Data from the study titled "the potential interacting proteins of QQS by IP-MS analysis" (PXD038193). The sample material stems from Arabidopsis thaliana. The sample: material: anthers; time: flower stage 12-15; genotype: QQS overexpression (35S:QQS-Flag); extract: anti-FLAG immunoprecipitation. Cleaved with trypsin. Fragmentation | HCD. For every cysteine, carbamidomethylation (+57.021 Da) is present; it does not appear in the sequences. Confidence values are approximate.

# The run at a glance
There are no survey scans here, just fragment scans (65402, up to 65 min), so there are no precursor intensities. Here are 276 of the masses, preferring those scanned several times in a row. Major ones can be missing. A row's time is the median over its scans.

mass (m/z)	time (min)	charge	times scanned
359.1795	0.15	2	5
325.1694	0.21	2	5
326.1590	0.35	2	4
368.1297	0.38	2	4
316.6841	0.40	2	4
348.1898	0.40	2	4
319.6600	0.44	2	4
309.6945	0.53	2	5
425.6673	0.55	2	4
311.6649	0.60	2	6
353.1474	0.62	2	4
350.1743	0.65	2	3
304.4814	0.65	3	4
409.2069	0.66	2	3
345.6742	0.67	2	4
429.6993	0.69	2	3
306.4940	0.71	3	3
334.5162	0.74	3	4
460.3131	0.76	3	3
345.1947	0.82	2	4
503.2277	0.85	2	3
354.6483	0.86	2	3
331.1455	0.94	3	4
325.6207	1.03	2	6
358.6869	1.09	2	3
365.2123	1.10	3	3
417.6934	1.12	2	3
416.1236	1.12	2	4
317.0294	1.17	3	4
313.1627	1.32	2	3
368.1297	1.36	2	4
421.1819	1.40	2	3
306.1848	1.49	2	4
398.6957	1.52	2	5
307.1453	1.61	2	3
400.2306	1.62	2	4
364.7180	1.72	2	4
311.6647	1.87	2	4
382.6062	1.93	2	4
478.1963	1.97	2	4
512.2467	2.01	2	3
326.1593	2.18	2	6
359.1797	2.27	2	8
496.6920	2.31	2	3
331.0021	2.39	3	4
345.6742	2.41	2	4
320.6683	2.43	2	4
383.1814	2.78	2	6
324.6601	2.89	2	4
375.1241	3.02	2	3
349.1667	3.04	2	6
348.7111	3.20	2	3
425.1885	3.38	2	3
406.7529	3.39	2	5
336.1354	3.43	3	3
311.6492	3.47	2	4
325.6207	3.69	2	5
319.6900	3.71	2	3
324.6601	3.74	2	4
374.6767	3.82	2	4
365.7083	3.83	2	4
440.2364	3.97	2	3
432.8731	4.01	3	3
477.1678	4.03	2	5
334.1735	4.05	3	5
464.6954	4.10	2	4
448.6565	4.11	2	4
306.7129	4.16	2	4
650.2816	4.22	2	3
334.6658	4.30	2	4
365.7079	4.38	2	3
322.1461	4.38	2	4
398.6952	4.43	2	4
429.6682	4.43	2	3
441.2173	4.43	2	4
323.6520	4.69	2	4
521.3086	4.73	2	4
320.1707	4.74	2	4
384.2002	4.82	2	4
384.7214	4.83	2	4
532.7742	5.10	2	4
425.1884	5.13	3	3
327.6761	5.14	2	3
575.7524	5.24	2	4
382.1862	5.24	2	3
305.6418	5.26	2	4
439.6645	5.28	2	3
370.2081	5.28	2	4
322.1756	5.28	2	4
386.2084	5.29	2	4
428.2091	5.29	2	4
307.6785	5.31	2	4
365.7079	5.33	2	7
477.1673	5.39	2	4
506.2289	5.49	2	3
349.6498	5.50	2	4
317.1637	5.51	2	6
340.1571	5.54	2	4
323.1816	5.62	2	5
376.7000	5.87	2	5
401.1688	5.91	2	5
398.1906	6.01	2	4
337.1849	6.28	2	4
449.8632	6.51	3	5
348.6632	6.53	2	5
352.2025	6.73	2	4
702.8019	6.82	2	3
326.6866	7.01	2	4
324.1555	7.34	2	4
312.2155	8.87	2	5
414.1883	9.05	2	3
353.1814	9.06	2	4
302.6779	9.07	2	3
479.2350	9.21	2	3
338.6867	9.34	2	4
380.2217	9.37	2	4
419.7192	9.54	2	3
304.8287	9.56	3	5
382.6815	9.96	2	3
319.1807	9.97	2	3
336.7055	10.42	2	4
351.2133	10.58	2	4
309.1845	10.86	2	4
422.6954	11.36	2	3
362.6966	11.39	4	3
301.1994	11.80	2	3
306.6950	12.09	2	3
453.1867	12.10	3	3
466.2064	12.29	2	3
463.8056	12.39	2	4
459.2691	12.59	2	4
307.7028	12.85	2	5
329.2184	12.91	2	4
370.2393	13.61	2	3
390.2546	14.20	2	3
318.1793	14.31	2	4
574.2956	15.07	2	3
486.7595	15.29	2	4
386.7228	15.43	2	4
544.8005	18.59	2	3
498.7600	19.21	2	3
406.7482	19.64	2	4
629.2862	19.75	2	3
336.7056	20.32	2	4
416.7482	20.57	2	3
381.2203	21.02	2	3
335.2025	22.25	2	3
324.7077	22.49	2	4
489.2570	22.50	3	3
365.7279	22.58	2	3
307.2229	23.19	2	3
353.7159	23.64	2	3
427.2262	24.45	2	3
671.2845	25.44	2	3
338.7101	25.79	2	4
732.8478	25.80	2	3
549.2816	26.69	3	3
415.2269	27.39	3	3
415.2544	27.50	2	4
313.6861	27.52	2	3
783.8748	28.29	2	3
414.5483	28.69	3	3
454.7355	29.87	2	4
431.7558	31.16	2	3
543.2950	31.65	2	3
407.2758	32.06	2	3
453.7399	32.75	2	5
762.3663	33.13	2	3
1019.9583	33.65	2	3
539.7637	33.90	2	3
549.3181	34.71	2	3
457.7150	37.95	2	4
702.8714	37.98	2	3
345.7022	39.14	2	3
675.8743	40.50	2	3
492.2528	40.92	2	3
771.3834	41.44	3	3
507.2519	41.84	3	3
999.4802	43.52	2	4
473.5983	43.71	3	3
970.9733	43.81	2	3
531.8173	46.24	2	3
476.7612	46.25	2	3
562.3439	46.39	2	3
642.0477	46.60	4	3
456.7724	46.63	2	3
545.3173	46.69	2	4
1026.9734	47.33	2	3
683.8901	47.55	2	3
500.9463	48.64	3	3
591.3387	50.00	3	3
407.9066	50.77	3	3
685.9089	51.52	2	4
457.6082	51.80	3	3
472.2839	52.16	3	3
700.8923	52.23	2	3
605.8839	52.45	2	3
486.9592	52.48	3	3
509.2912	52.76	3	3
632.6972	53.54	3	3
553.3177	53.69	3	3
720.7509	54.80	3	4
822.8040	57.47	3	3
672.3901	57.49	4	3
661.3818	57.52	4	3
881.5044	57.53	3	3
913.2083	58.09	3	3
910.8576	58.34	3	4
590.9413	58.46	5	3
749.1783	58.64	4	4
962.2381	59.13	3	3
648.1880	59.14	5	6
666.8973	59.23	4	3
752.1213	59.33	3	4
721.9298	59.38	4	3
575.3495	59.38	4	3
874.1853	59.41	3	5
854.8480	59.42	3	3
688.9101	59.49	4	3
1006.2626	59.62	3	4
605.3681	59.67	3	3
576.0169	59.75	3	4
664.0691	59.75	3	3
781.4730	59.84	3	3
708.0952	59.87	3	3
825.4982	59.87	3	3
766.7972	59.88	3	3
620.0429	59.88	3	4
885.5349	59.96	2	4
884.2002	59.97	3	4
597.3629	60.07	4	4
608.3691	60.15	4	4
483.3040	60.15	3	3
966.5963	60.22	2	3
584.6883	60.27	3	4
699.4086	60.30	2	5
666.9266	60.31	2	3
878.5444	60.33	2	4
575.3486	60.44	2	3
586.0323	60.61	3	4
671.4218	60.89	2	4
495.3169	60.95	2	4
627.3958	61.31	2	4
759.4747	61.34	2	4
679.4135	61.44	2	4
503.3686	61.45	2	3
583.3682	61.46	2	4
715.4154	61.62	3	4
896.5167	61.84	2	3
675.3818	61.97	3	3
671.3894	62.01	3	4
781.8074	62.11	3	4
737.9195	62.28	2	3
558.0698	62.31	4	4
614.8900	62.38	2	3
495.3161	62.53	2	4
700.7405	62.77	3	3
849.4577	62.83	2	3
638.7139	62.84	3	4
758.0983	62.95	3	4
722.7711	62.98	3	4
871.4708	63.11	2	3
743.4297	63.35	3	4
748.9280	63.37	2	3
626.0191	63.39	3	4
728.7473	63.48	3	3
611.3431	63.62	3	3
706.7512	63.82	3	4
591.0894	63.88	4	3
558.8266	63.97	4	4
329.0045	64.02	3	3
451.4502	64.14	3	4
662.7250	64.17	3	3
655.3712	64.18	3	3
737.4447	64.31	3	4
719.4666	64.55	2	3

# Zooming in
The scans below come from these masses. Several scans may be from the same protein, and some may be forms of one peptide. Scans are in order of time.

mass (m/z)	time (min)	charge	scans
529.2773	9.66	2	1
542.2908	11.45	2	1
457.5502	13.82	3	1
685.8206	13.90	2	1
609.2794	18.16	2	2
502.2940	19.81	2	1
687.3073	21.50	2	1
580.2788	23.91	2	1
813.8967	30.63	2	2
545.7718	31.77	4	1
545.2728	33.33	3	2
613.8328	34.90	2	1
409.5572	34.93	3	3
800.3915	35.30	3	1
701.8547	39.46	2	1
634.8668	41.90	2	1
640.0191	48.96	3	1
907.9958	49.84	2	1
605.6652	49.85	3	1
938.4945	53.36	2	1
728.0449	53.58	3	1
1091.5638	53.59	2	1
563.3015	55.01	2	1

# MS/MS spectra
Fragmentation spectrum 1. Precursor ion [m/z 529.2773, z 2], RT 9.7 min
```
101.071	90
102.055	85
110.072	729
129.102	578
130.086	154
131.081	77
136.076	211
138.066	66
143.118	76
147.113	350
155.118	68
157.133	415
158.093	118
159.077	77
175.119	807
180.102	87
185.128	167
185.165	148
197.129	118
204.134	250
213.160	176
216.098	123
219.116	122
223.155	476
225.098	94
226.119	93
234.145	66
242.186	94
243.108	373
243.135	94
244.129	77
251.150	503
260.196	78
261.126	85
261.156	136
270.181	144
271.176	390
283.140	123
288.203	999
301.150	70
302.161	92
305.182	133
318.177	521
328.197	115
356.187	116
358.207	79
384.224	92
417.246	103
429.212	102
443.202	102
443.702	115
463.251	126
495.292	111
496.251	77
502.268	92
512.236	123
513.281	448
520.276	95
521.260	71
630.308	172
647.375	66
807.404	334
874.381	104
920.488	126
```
Potential peptides:
* HLCAISATGK (0.99)
Peak assignments: 110.07 [imm. H], 129.10 [y(1)-H2O+], 130.09 [y(1)-NH3+], 147.11 [y(1)+], 204.13 [y(2)+], 223.16 [a(2)+], 251.15 [b(2)+], 305.18 [y(3)+], 358.21 [y(4)-H2O+], 463.25 [y(5)+], 520.28 [prec-H2O++], 647.38 [y(7)+], 807.40 [y(8)+], 920.49 [y(9)+]

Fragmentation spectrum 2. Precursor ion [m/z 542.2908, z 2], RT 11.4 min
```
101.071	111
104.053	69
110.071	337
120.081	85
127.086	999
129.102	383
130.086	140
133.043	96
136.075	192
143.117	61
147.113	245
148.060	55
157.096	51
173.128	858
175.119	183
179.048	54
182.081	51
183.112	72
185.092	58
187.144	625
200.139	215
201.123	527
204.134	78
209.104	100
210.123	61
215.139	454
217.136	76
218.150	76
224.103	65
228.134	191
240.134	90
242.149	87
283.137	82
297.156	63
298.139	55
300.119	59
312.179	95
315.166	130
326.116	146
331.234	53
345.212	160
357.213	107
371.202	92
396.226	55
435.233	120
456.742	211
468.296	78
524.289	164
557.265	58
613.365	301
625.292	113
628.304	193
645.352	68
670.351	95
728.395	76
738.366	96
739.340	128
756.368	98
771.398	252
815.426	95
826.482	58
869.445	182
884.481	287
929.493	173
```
Potential peptides:
* TLLQAADHSK (0.99)
Peak assignments: 101.07 [imm. Q], 110.07 [imm. H], 129.10 [y(1)-H2O+], 130.09 [y(1)-NH3+], 147.11 [y(1)+], 187.14 [a(2)+], 215.14 [b(2)+], 371.20 [y(3)+], 557.27 [y(5)+], 628.30 [y(6)+], 739.34 [y(7)-NH3+], 756.37 [y(7)+], 869.45 [y(8)+]
Looks chimeric with: DGPSDPNALAK (2+), giving 218.15 [y(2)+], 331.23 [y(3)+], 613.37 [y(6)+], 728.40 [y(7)+], 815.43 [y(8)+]

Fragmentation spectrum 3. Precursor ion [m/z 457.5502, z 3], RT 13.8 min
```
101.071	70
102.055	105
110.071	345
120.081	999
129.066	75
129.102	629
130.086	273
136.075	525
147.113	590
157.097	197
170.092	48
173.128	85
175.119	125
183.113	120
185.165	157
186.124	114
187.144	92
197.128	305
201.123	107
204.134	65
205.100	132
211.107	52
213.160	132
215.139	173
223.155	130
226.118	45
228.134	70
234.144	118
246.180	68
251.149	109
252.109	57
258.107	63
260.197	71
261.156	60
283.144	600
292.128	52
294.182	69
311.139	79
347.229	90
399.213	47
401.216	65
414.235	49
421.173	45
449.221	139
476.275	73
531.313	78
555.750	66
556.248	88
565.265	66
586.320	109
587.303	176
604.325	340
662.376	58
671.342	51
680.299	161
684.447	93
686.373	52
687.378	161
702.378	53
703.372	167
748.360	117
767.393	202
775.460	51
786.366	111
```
Potential peptides:
* ELENHPDFNAGK (0.90)
Peak assignments: 102.06 [a(1)+], 110.07 [imm. H], 120.08 [imm. F], 129.10 [y(1)-H2O+], 130.09 [y(1)-NH3+], 147.11 [y(1)+], 186.12 [y(2)-H2O+], 204.13 [y(2)+], 215.14 [a(2)+], 555.75 [y(10)-H2O++], 556.25 [y(10)-NH3++], 748.36 [y(7)+]

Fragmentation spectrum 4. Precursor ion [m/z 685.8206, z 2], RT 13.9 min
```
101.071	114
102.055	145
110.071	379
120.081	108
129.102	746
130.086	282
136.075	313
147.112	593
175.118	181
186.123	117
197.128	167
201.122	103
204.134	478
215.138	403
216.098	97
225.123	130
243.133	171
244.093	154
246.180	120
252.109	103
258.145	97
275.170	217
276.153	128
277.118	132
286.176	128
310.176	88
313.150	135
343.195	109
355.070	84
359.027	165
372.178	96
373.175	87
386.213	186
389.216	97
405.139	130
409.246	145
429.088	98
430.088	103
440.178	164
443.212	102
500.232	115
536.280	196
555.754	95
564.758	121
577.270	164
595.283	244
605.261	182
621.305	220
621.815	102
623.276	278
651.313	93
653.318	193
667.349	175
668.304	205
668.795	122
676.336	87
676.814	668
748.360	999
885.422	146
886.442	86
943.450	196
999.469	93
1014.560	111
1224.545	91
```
Same neutral mass as scan 3, in a different charge state and at about the same time. The peaks in common include scan 3's y(1)+, y(2)+ and y(7)+.
Potential peptides:
* ELENHPDFNAGK (0.99)
Peak assignments: 102.06 [a(1)+], 110.07 [imm. H], 120.08 [imm. F], 129.10 [y(1)-H2O+], 130.09 [y(1)-NH3+], 147.11 [y(1)+], 186.12 [y(2)-H2O+], 204.13 [y(2)+], 215.14 [a(2)+], 216.10 [internal-EN-CO], 225.12 [b(2)-H2O+], 243.13 [b(2)+], 244.09 [internal-EN], 252.11 [internal-NH], 258.15 [y(3)-NH3+], 275.17 [y(3)+], 372.18 [b(3)+], 389.22 [y(4)+], 443.21 [y(8)++], 500.23 [y(9)++], 536.28 [y(5)+], 555.75 [y(10)-H2O++], 564.76 [y(10)++], 595.28 [a(5)+], 605.26 [b(5)-H2O+], 621.31 [y(11)++], 623.28 [b(5)+], 651.31 [y(6)+], 676.81 [prec-H2O++], 748.36 [y(7)+], 885.42 [y(8)+], 999.47 [y(9)+], 1224.55 [b(11)+]

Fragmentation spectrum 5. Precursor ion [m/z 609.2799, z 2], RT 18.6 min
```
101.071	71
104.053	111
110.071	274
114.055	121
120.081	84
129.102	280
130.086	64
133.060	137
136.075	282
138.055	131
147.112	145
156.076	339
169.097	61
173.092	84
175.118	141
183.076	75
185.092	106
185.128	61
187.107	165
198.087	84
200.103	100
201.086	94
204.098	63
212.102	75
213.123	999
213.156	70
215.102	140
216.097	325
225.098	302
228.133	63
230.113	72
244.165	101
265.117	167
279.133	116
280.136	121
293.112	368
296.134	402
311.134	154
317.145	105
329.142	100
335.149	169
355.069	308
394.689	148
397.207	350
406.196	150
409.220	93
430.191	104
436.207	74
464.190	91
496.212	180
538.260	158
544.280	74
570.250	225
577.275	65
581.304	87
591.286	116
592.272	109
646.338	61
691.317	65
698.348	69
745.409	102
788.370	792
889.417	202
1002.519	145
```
Potential peptides:
* (+42.01)-ASQTPNLECR (0.99)
Peak assignments: 101.07 [imm. Q], 114.06 [b(1)+], 173.09 [a(2)+], 175.12 [y(1)+], 183.08 [b(2)-H2O+], 201.09 [b(2)+], 311.13 [b(3)-H2O+], 317.15 [internal-SQT], 329.14 [b(3)+], 335.15 [y(2)+], 394.69 [y(6)++], 430.19 [b(4)+], 436.21 [y(7)-H2O++], 464.19 [y(3)+], 577.28 [y(4)+], 691.32 [y(5)+], 788.37 [y(6)+], 889.42 [y(7)+]

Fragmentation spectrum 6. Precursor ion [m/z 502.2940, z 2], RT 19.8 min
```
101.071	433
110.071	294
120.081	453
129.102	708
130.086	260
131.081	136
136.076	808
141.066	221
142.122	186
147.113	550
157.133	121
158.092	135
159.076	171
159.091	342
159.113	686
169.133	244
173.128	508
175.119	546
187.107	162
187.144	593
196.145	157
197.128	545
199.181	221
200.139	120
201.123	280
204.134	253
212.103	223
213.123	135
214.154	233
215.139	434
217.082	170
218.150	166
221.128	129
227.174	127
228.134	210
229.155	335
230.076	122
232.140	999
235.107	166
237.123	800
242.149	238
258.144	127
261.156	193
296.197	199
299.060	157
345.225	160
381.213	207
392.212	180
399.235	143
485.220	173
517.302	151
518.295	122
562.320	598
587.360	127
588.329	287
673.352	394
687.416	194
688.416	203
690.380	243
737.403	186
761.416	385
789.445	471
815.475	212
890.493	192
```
Potential peptides:
* LTVQGLGTSK (0.99)
Peak assignments: 101.07 [imm. Q], 129.10 [y(1)-H2O+], 130.09 [y(1)-NH3+], 147.11 [y(1)+], 187.14 [a(2)+], 197.13 [b(2)-H2O+], 215.14 [b(2)+], 228.13 [internal-GLG], 296.20 [b(3)-H2O+], 392.21 [y(4)+], 562.32 [y(6)+], 673.35 [y(7)-NH3+], 690.38 [y(7)+], 789.45 [y(8)+], 890.49 [y(9)+]

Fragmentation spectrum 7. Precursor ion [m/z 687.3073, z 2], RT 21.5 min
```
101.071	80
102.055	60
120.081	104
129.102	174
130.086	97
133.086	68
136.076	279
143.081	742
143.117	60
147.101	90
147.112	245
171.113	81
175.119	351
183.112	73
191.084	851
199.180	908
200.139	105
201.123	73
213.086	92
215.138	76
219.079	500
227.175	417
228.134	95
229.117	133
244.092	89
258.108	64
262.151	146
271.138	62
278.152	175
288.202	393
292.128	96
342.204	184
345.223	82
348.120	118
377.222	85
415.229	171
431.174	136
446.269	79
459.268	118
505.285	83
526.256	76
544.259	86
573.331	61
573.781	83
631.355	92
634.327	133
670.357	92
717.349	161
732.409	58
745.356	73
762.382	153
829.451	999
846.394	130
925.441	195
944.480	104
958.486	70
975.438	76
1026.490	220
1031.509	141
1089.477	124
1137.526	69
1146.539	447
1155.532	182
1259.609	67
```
Potential peptides:
* SMETYQEQVMK (0.99)
Peak assignments: 101.07 [imm. Q], 102.06 [imm. E], 129.10 [y(1)-H2O+], 130.09 [y(1)-NH3+], 136.08 [imm. Y], 147.11 [y(1)+], 191.08 [a(2)+], 219.08 [b(2)+], 278.15 [y(2)+], 348.12 [b(3)+], 377.22 [y(3)+], 634.33 [y(5)+], 745.36 [y(6)-NH3+], 762.38 [y(6)+], 925.44 [y(7)+], 1026.49 [y(8)+], 1137.53 [y(9)-H2O+], 1155.53 [y(9)+]

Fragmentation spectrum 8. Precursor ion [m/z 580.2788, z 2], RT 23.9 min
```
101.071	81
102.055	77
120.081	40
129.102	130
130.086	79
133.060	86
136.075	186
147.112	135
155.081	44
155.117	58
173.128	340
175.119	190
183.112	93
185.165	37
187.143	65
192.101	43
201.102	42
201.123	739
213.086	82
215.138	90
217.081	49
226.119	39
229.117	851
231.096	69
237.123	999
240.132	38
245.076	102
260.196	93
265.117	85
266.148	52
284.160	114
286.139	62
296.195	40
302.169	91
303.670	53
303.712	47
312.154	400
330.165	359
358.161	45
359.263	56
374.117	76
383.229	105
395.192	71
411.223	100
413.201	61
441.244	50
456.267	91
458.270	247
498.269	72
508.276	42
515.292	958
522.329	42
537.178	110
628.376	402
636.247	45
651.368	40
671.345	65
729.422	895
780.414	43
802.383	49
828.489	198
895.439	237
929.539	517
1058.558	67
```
Potential peptides:
* TYDEEYVLK (0.99)
Peak assignments: 102.06 [imm. E], 129.10 [y(1)-H2O+], 130.09 [y(1)-NH3+], 136.08 [imm. Y], 147.11 [y(1)+], 237.12 [a(2)+], 260.20 [y(2)+], 265.12 [b(2)+], 359.26 [y(3)+], 522.33 [y(4)+], 651.37 [y(5)+], 780.41 [y(6)+], 895.44 [y(7)+]

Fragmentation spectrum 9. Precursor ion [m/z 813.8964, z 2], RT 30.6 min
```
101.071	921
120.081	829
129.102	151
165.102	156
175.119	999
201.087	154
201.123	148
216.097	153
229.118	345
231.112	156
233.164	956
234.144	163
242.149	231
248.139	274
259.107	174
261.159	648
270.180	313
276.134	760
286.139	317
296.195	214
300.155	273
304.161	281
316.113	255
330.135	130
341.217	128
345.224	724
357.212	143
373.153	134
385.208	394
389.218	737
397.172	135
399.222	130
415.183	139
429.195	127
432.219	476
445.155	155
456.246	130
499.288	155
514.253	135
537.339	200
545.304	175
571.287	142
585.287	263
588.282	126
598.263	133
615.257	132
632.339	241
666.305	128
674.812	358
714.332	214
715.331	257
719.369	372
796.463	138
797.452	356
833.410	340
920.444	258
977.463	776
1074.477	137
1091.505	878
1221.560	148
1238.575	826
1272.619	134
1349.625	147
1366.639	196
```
Potential peptides:
* IFQFNGSNSSIQER (0.99)
Peak assignments: 101.07 [imm. Q], 120.08 [imm. F], 175.12 [y(1)+], 201.12 [internal-SI], 233.16 [a(2)+], 242.15 [internal-IQ], 248.14 [internal-FQ-CO], 261.16 [b(2)+], 276.13 [internal-FQ], 304.16 [y(2)+], 389.22 [b(3)+], 432.22 [y(3)+], 545.30 [y(4)+], 632.34 [y(5)+], 674.81 [y(12)-H2O++], 719.37 [y(6)+], 833.41 [y(7)+], 920.44 [y(8)+], 977.46 [y(9)+], 1074.48 [y(10)-NH3+], 1091.51 [y(10)+], 1238.58 [y(11)+], 1366.64 [y(12)+]

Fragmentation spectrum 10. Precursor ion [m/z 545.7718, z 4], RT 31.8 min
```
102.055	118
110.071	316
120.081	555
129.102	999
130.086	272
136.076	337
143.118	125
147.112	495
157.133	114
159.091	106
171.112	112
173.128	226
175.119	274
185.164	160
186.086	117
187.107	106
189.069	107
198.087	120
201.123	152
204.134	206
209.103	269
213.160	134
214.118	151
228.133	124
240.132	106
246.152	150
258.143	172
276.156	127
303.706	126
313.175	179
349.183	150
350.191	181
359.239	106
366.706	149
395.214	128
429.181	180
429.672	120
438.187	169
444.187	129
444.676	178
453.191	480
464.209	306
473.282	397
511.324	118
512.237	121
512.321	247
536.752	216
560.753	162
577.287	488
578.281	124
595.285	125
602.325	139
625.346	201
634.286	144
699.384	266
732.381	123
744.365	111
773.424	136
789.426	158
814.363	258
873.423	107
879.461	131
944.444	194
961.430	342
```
Potential peptides:
* AHGVETVDSSHFITPENIAR (0.99)
Peak assignments: 102.06 [imm. E], 110.07 [imm. H], 120.08 [imm. F], 175.12 [y(1)+], 209.10 [b(2)+], 246.15 [y(2)+], 350.19 [y(6)++], 359.24 [y(3)+], 473.28 [y(4)+], 560.75 [b(11)++], 595.29 [b(6)+], 602.33 [y(5)+], 634.29 [b(12)++], 699.38 [y(6)+]

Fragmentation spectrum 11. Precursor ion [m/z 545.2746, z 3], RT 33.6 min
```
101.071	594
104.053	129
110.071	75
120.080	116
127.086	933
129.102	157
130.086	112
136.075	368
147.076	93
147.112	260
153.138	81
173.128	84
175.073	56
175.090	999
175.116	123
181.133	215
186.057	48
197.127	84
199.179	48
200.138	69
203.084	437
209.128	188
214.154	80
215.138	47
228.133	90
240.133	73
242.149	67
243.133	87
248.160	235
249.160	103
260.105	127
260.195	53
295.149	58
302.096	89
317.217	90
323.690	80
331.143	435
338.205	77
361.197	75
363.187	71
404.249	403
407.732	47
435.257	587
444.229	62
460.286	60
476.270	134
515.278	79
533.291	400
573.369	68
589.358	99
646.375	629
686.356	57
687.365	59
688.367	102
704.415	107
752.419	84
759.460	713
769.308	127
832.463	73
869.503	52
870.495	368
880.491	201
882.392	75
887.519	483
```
Potential peptides:
* SSLNHDDIYILDTK (0.90)
Peak assignments: 110.07 [imm. H], 129.10 [y(1)-H2O+], 130.09 [y(1)-NH3+], 136.08 [imm. Y], 147.08 [a(2)+], 147.11 [y(1)+], 175.07 [b(2)+], 248.16 [y(2)+], 363.19 [y(3)+], 476.27 [y(4)+], 589.36 [y(5)+], 752.42 [y(6)+], 769.31 [b(7)+], 882.39 [b(8)+]

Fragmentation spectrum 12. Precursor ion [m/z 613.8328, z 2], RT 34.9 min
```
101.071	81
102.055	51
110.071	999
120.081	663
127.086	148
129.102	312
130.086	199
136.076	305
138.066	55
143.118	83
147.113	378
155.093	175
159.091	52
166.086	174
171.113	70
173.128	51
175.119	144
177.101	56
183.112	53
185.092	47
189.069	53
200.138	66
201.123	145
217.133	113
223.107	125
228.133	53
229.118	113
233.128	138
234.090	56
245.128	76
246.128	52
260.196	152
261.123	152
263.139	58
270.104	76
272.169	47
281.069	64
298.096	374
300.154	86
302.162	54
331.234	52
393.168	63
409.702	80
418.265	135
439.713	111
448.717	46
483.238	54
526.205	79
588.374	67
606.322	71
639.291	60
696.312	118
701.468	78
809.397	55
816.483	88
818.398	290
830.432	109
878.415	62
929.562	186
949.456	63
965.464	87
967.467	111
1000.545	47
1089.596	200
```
Potential peptides:
* HCLDLGISALK (0.99)
Peak assignments: 110.07 [imm. H], 129.10 [y(1)-H2O+], 130.09 [y(1)-NH3+], 143.12 [internal-LG-CO], 147.11 [y(1)+], 171.11 [internal-LG], 173.13 [internal-IS-CO], 183.11 [internal-IS-H2O], 201.12 [internal-IS], 229.12 [internal-LD], 260.20 [y(2)+], 270.10 [a(2)+], 298.10 [b(2)+], 331.23 [y(3)+], 393.17 [b(3)-H2O+], 418.27 [y(4)+], 439.71 [b(8)-H2O++], 448.72 [b(8)++], 526.21 [b(4)+], 588.37 [y(6)+], 639.29 [b(5)+], 696.31 [b(6)+], 809.40 [b(7)+], 816.48 [y(8)+], 878.42 [b(8)-H2O+], 929.56 [y(9)+], 949.46 [b(9)-H2O+], 967.47 [b(9)+], 1089.60 [y(10)+]

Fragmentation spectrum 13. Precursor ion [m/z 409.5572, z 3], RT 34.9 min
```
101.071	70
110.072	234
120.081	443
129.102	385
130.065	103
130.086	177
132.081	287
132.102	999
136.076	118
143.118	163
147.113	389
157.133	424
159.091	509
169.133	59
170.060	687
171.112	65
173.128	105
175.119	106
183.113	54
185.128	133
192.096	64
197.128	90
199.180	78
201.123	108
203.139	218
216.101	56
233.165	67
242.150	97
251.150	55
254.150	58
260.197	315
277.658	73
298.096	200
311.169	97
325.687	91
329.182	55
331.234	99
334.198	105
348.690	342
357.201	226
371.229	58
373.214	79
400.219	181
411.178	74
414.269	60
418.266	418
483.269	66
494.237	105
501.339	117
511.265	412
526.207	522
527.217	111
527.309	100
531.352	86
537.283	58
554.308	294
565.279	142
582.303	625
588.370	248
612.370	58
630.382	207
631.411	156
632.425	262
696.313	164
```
Same neutral mass as scan 12, at another charge and at about the same time. Shared peaks include scan 12's b(2)+, b(4)+, b(6)+, y(1)+, y(2)+, y(3)+, y(4)+ and y(6)+.
Potential peptides:
* HCLDLGISALK (0.99)
Peak assignments: 110.07 [imm. H], 129.10 [y(1)-H2O+], 130.09 [y(1)-NH3+], 147.11 [y(1)+], 201.12 [y(4)-NH3++], 260.20 [y(2)+], 298.10 [b(2)+], 329.18 [internal-GISA], 331.23 [y(3)+], 371.23 [internal-LGIS], 411.18 [b(3)+], 418.27 [y(4)+], 526.21 [b(4)+], 531.35 [y(5)+], 588.37 [y(6)+], 696.31 [b(6)+]

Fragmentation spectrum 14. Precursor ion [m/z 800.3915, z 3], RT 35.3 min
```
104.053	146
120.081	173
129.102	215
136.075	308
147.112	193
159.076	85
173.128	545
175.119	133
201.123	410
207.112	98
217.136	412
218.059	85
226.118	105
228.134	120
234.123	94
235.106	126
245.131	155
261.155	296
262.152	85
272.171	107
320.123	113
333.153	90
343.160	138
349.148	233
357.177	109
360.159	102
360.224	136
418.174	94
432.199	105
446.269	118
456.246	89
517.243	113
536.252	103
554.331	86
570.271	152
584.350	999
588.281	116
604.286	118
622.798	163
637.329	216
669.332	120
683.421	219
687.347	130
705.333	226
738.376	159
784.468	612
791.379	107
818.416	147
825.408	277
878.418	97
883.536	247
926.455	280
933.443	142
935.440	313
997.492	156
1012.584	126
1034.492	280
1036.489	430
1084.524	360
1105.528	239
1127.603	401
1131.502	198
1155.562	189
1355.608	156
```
Potential peptides:
* TVGCVAVDSAGNLASATSTGGYVNK (0.99)
Peak assignments: 129.10 [y(1)-H2O+], 136.08 [imm. Y], 147.11 [y(1)+], 173.13 [a(2)+], 201.12 [b(2)+], 261.16 [y(2)+], 360.22 [y(3)+], 418.17 [b(4)+], 517.24 [b(5)+], 570.27 [b(6)-H2O+], 588.28 [b(6)+], 637.33 [y(6)+], 669.33 [b(7)-H2O+], 687.35 [b(7)+], 738.38 [y(7)+], 825.41 [y(8)+], 926.46 [y(9)+], 933.44 [y(20)-NH3++], 997.49 [y(10)+], 1084.52 [y(11)+], 1131.50 [b(12)+], 1155.56 [y(12)+]

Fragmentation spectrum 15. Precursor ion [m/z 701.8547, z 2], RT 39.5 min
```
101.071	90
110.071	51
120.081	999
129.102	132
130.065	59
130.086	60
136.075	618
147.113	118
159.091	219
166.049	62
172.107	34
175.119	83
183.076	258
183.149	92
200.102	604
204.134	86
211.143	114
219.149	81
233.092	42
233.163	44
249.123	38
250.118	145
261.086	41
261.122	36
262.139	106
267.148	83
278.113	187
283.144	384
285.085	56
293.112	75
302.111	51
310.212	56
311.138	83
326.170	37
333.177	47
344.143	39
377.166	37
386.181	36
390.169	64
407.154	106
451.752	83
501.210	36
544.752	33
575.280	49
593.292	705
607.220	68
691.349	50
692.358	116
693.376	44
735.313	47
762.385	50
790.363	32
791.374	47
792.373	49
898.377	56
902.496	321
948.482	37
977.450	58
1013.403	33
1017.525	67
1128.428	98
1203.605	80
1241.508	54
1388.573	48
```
Potential peptides:
* AQWDPIVPYEGK (0.99)
Peak assignments: 101.07 [imm. Q], 129.10 [y(1)-H2O+], 130.09 [y(1)-NH3+], 136.08 [imm. Y], 147.11 [y(1)+], 159.09 [imm. W], 172.11 [a(2)+], 183.08 [b(2)-NH3+], 183.15 [internal-PI-CO], 200.10 [b(2)+], 204.13 [y(2)+], 211.14 [internal-PI], 261.12 [internal-PY], 293.11 [internal-YE], 302.11 [internal-WD], 310.21 [internal-PIV], 326.17 [internal-DPI], 333.18 [y(3)+], 386.18 [b(3)+], 451.75 [y(8)++], 501.21 [b(4)+], 575.28 [y(5)-H2O+], 593.29 [y(5)+], 692.36 [y(6)+], 902.50 [y(8)+], 1017.53 [y(9)+], 1203.61 [y(10)+]

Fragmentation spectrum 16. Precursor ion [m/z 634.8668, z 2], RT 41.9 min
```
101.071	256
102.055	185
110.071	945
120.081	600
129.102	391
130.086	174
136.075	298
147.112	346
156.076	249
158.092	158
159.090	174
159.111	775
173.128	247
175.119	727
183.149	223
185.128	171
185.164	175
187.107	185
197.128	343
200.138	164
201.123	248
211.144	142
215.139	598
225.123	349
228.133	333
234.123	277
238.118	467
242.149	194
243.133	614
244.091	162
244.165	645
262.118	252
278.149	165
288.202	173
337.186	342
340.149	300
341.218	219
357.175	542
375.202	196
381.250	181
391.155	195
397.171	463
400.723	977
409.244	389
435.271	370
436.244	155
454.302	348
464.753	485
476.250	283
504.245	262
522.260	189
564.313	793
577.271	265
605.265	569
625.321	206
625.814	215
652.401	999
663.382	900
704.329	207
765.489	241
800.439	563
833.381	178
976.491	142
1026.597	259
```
Potential peptides:
* IENFIPTPIPK (0.99)
Peak assignments: 102.06 [imm. E], 120.08 [imm. F], 129.10 [y(1)-H2O+], 130.09 [y(1)-NH3+], 147.11 [y(1)+], 215.14 [a(2)+], 225.12 [b(2)-H2O+], 243.13 [b(2)+], 244.17 [y(2)+], 340.15 [b(3)-NH3+], 357.18 [b(3)+], 375.20 [internal-NFI], 409.24 [internal-IPTP], 454.30 [y(4)+], 476.25 [a(4)+], 504.25 [b(4)+], 652.40 [y(6)+], 765.49 [y(7)+], 1026.60 [y(9)+]

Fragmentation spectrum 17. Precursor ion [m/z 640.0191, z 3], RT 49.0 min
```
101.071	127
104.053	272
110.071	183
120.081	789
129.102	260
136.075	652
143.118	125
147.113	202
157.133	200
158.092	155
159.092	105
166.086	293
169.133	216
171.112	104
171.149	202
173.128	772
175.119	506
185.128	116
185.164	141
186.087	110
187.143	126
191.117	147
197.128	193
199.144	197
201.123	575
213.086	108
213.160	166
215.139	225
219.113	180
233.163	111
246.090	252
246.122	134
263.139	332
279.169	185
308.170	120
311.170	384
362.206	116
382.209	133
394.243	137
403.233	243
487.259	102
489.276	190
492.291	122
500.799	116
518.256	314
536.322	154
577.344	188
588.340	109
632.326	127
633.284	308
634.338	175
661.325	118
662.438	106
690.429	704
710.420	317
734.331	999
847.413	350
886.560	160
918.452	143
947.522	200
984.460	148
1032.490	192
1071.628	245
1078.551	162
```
Potential peptides:
* VVALHGIPVNAITDDIDR (0.99)
Peak assignments: 110.07 [imm. H], 158.09 [y(1)-NH3+], 171.15 [a(2)+], 175.12 [y(1)+], 199.14 [b(2)+], 308.17 [internal-LHG], 311.17 [internal-PVN], 382.21 [internal-PVNA], 394.24 [b(8)++], 403.23 [y(3)+], 492.29 [b(10)-NH3++], 500.80 [b(10)++], 518.26 [y(4)+], 536.32 [b(11)++], 577.34 [b(6)+], 633.28 [y(5)+], 634.34 [prec-NH3+++], 662.44 [a(7)+], 690.43 [b(7)+], 734.33 [y(6)+], 847.41 [y(7)+], 918.45 [y(8)+], 1032.49 [y(9)+], 1071.63 [b(11)+]

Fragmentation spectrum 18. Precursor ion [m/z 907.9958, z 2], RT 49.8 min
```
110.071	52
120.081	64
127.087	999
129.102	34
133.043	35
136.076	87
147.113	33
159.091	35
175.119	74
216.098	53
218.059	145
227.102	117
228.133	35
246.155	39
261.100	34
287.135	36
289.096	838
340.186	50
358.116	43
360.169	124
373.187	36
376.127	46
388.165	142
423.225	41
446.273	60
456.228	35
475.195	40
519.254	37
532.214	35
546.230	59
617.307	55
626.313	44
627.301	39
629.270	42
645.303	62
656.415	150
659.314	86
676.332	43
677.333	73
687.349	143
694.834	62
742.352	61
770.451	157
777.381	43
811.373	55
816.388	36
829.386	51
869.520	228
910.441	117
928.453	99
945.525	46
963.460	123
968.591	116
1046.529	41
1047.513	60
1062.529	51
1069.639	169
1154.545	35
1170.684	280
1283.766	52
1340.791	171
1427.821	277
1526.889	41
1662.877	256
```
Potential peptides:
* CGAVSGLTTVVNPISLAR (0.99)
Peak assignments: 133.04 [a(1)+], 175.12 [y(1)+], 218.06 [b(2)+], 228.13 [internal-GAV], 246.16 [y(2)+], 261.10 [a(3)+], 289.10 [b(3)+], 360.17 [a(4)+], 388.17 [b(4)+], 446.27 [y(4)+], 475.20 [b(5)+], 532.21 [b(6)+], 617.31 [a(7)+], 645.30 [b(7)+], 656.42 [y(6)+], 770.45 [y(7)+], 829.39 [b(9)-H2O+], 869.52 [y(8)+], 928.45 [b(10)-H2O+], 968.59 [y(9)+], 1069.64 [y(10)+], 1170.68 [y(11)+], 1283.77 [y(12)+], 1340.79 [y(13)+], 1427.82 [y(14)+], 1526.89 [y(15)+]

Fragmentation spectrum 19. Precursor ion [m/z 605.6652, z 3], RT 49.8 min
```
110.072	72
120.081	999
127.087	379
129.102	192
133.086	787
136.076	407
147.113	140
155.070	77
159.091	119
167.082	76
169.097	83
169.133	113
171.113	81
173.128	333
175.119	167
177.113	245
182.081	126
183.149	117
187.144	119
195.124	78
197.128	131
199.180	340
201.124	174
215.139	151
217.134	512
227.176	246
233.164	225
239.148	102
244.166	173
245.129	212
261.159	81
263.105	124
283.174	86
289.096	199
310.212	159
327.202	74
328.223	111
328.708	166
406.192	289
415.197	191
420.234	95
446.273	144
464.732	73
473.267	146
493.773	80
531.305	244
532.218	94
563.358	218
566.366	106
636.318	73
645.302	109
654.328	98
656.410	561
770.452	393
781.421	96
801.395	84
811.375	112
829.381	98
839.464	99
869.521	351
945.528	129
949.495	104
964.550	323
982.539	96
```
Same neutral mass as scan 18, at another charge and at about the same time. The peaks in common include scan 18's b(3)+, b(6)+, b(7)+, y(1)+, y(4)+, y(6)+, y(7)+ and y(8)+.
Potential peptides:
* CGAVSGLTTVVNPISLAR (0.90)
Peak assignments: 175.12 [y(1)+], 289.10 [b(3)+], 328.71 [y(6)++], 446.27 [y(4)+], 532.22 [b(6)+], 645.30 [b(7)+], 656.41 [y(6)+], 770.45 [y(7)+], 829.38 [b(9)-H2O+], 869.52 [y(8)+]

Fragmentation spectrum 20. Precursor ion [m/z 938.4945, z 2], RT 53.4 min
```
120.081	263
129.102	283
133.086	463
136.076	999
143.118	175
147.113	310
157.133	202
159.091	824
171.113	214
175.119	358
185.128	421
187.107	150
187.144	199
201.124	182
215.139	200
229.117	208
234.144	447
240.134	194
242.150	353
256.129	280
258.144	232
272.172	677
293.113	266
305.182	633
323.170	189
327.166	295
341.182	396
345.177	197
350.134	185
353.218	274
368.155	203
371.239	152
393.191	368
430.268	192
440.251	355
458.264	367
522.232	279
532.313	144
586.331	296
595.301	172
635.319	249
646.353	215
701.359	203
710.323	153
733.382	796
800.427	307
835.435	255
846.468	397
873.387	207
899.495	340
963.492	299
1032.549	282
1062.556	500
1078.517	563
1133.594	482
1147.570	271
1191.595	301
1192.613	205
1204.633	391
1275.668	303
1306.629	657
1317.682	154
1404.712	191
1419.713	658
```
Potential peptides:
* GLSLTEAAAYVVDQSVPR (0.99)
Peak assignments: 136.08 [imm. Y], 143.12 [a(2)+], 171.11 [b(2)+], 175.12 [y(1)+], 240.13 [b(3)-H2O+], 258.14 [b(3)+], 272.17 [y(2)+], 353.22 [b(4)-H2O+], 371.24 [y(3)+], 586.33 [y(5)+], 701.36 [y(6)+], 800.43 [y(7)+], 899.50 [y(8)+], 1062.56 [y(9)+], 1133.59 [y(10)+], 1204.63 [y(11)+], 1275.67 [y(12)+], 1404.71 [y(13)+]

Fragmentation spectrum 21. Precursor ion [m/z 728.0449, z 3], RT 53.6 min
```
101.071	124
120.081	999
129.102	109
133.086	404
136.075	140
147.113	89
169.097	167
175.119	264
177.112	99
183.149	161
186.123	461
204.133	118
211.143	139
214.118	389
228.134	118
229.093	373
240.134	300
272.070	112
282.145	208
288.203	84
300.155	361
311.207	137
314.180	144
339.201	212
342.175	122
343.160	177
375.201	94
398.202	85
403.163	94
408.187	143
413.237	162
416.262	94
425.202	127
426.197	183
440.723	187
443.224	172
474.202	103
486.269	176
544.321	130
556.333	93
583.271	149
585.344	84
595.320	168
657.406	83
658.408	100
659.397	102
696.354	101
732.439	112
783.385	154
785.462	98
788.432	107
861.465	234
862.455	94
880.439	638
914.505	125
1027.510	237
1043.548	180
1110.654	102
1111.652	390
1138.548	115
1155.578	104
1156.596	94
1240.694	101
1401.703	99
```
Potential peptides:
* GGNLTPAAVFVQFPSLSAYDK (0.99)
Peak assignments: 101.07 [imm. Q], 120.08 [imm. F], 129.10 [y(1)-H2O+], 136.08 [imm. Y], 147.11 [y(1)+], 229.09 [b(3)+], 240.13 [internal-PAA], 314.18 [a(4)+], 339.20 [internal-PAAV], 342.18 [b(4)+], 375.20 [internal-FVQ], 425.20 [y(3)+], 426.20 [b(5)-NH3+], 440.72 [y(8)++], 443.22 [b(5)+], 486.27 [internal-PAAVF], 583.27 [y(5)+], 696.35 [y(6)+], 783.39 [y(7)+], 880.44 [y(8)+], 1027.51 [y(9)+], 1138.55 [y(10)-NH3+], 1401.70 [y(12)+]

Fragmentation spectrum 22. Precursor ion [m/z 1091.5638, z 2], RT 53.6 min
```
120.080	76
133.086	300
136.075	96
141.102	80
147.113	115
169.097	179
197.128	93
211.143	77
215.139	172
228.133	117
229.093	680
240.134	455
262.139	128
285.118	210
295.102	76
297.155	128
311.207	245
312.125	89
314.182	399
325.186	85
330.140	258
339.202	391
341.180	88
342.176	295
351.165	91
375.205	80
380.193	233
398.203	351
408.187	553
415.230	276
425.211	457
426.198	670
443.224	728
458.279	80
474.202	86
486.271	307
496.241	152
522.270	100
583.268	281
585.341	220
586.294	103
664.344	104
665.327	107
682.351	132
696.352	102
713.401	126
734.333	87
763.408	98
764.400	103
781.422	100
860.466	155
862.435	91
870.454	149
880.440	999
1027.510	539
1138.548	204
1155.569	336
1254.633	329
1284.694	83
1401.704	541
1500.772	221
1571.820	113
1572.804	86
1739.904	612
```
Same neutral mass as scan 21, at another charge and at about the same time. Recurring here: scan 21's b(4)+, b(5)+, y(1)+, y(5)+, y(6)+, y(8)+, y(9)+ and y(12)+.
Potential peptides:
* GGNLTPAAVFVQFPSLSAYDK (0.99)
Peak assignments: 120.08 [imm. F], 136.08 [imm. Y], 141.10 [internal-PA-CO], 147.11 [y(1)+], 169.10 [internal-PA], 197.13 [internal-LT-H2O], 215.14 [internal-LT], 228.13 [internal-NL], 229.09 [b(3)+], 240.13 [internal-PAA], 262.14 [y(2)+], 314.18 [a(4)+], 339.20 [internal-PAAV], 341.18 [internal-TPAA], 342.18 [b(4)+], 375.21 [internal-FVQ], 415.23 [a(5)+], 426.20 [b(5)-NH3+], 443.22 [b(5)+], 486.27 [internal-PAAVF], 496.24 [y(4)+], 522.27 [b(6)-H2O+], 583.27 [y(5)+], 585.34 [internal-PAAVFV], 664.34 [b(8)-H2O+], 665.33 [b(8)-NH3+], 682.35 [b(8)+], 696.35 [y(6)+], 763.41 [b(9)-H2O+], 764.40 [b(9)-NH3+], 781.42 [b(9)+], 862.44 [y(8)-H2O+], 870.45 [y(16)++], 880.44 [y(8)+], 1027.51 [y(9)+], 1138.55 [y(10)-NH3+], 1155.57 [y(10)+], 1254.63 [y(11)+], 1401.70 [y(12)+], 1500.77 [y(13)+], 1571.82 [y(14)+], 1739.90 [y(16)+]

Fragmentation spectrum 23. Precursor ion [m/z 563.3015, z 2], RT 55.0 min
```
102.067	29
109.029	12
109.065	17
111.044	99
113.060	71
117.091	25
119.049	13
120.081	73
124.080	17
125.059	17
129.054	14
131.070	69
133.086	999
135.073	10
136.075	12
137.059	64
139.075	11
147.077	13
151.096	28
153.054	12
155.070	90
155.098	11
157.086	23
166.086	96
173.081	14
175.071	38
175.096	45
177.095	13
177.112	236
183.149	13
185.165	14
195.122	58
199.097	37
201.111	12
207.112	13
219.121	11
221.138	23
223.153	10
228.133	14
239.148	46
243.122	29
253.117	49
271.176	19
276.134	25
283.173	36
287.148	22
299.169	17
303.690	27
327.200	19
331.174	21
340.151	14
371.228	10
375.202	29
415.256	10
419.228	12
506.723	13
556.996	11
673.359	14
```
Potential peptides:
* AGGLFQVISSF (0.75)
* other (0.25)
Peak assignments: 120.08 [imm. F], 166.09 [y(1)+], 253.12 [y(2)+], 271.18 [a(4)+], 299.17 [b(4)+], 340.15 [y(3)+], 673.36 [b(7)+]

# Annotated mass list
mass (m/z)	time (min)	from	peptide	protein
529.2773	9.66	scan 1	HLCAISATGK	At5g08100
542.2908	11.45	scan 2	TLLQAADHSK	VLN4
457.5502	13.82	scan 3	ELENHPDFNAGK	At5g08100
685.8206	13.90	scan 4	ELENHPDFNAGK	At5g08100
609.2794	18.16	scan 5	(+42.01)-ASQTPNLECR	At2g40290
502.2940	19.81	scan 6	LTVQGLGTSK	RRM domain-containing protein (A0A178UQM0)
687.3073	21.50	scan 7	SMETYQEQVMK	DUF1216 domain-containing protein (A0A654FBM6)
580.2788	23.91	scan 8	TYDEEYVLK	hypothetical protein (A0A384LA38)
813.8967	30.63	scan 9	IFQFNGSNSSIQER	VLN4
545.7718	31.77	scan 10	AHGVETVDSSHFITPENIAR	At5g08100
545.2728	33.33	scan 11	SSLNHDDIYILDTK	VLN4
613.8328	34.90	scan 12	HCLDLGISALK	At5g08100
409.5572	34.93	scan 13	HCLDLGISALK	At5g08100
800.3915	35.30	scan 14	TVGCVAVDSAGNLASATSTGGYVNK	At5g08100
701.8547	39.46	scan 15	AQWDPIVPYEGK	RRM domain-containing protein (A0A178UQM0)
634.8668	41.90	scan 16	IENFIPTPIPK	VLN4
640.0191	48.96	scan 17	VVALHGIPVNAITDDIDR	RRM domain-containing protein (A0A178UQM0)
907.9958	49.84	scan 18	CGAVSGLTTVVNPISLAR	At5g08100
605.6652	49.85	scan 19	CGAVSGLTTVVNPISLAR	At5g08100
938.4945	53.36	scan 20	GLSLTEAAAYVVDQSVPR	At5g08100
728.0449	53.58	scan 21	GGNLTPAAVFVQFPSLSAYDK	RRM domain-containing protein (A0A178UQM0)
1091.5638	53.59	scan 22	GGNLTPAAVFVQFPSLSAYDK	RRM domain-containing protein (A0A178UQM0)
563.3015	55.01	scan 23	AGGLFQVISSF (uncertain)	DUF1216 domain-containing protein (A0A654FBM6), if the peptide is right

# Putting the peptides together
- Scans 1, 3, 4, 10, 12, 13, 14, 18, 19 and 20: 7 peptides of Isoaspartyl peptidase/L-asparaginase 1 (At5g08100, P50287). These scans cover residues 33-43, 58-69, 93-110, 132-151, 183-207, 226-235 and 256-273 of its 315 residues.
- Scans 2, 9, 11 and 16: 4 peptides of Villin-4 (VLN4, O65570). These scans cover residues 26-36, 160-173, 176-189 and 405-414 of its 974 residues.
- Scans 6, 15, 17, 21 and 22: 4 peptides of RRM domain-containing protein (At5g02740, A0A178UQM0). These scans cover residues 99-119, 139-168 and 183-192 of its 228 residues.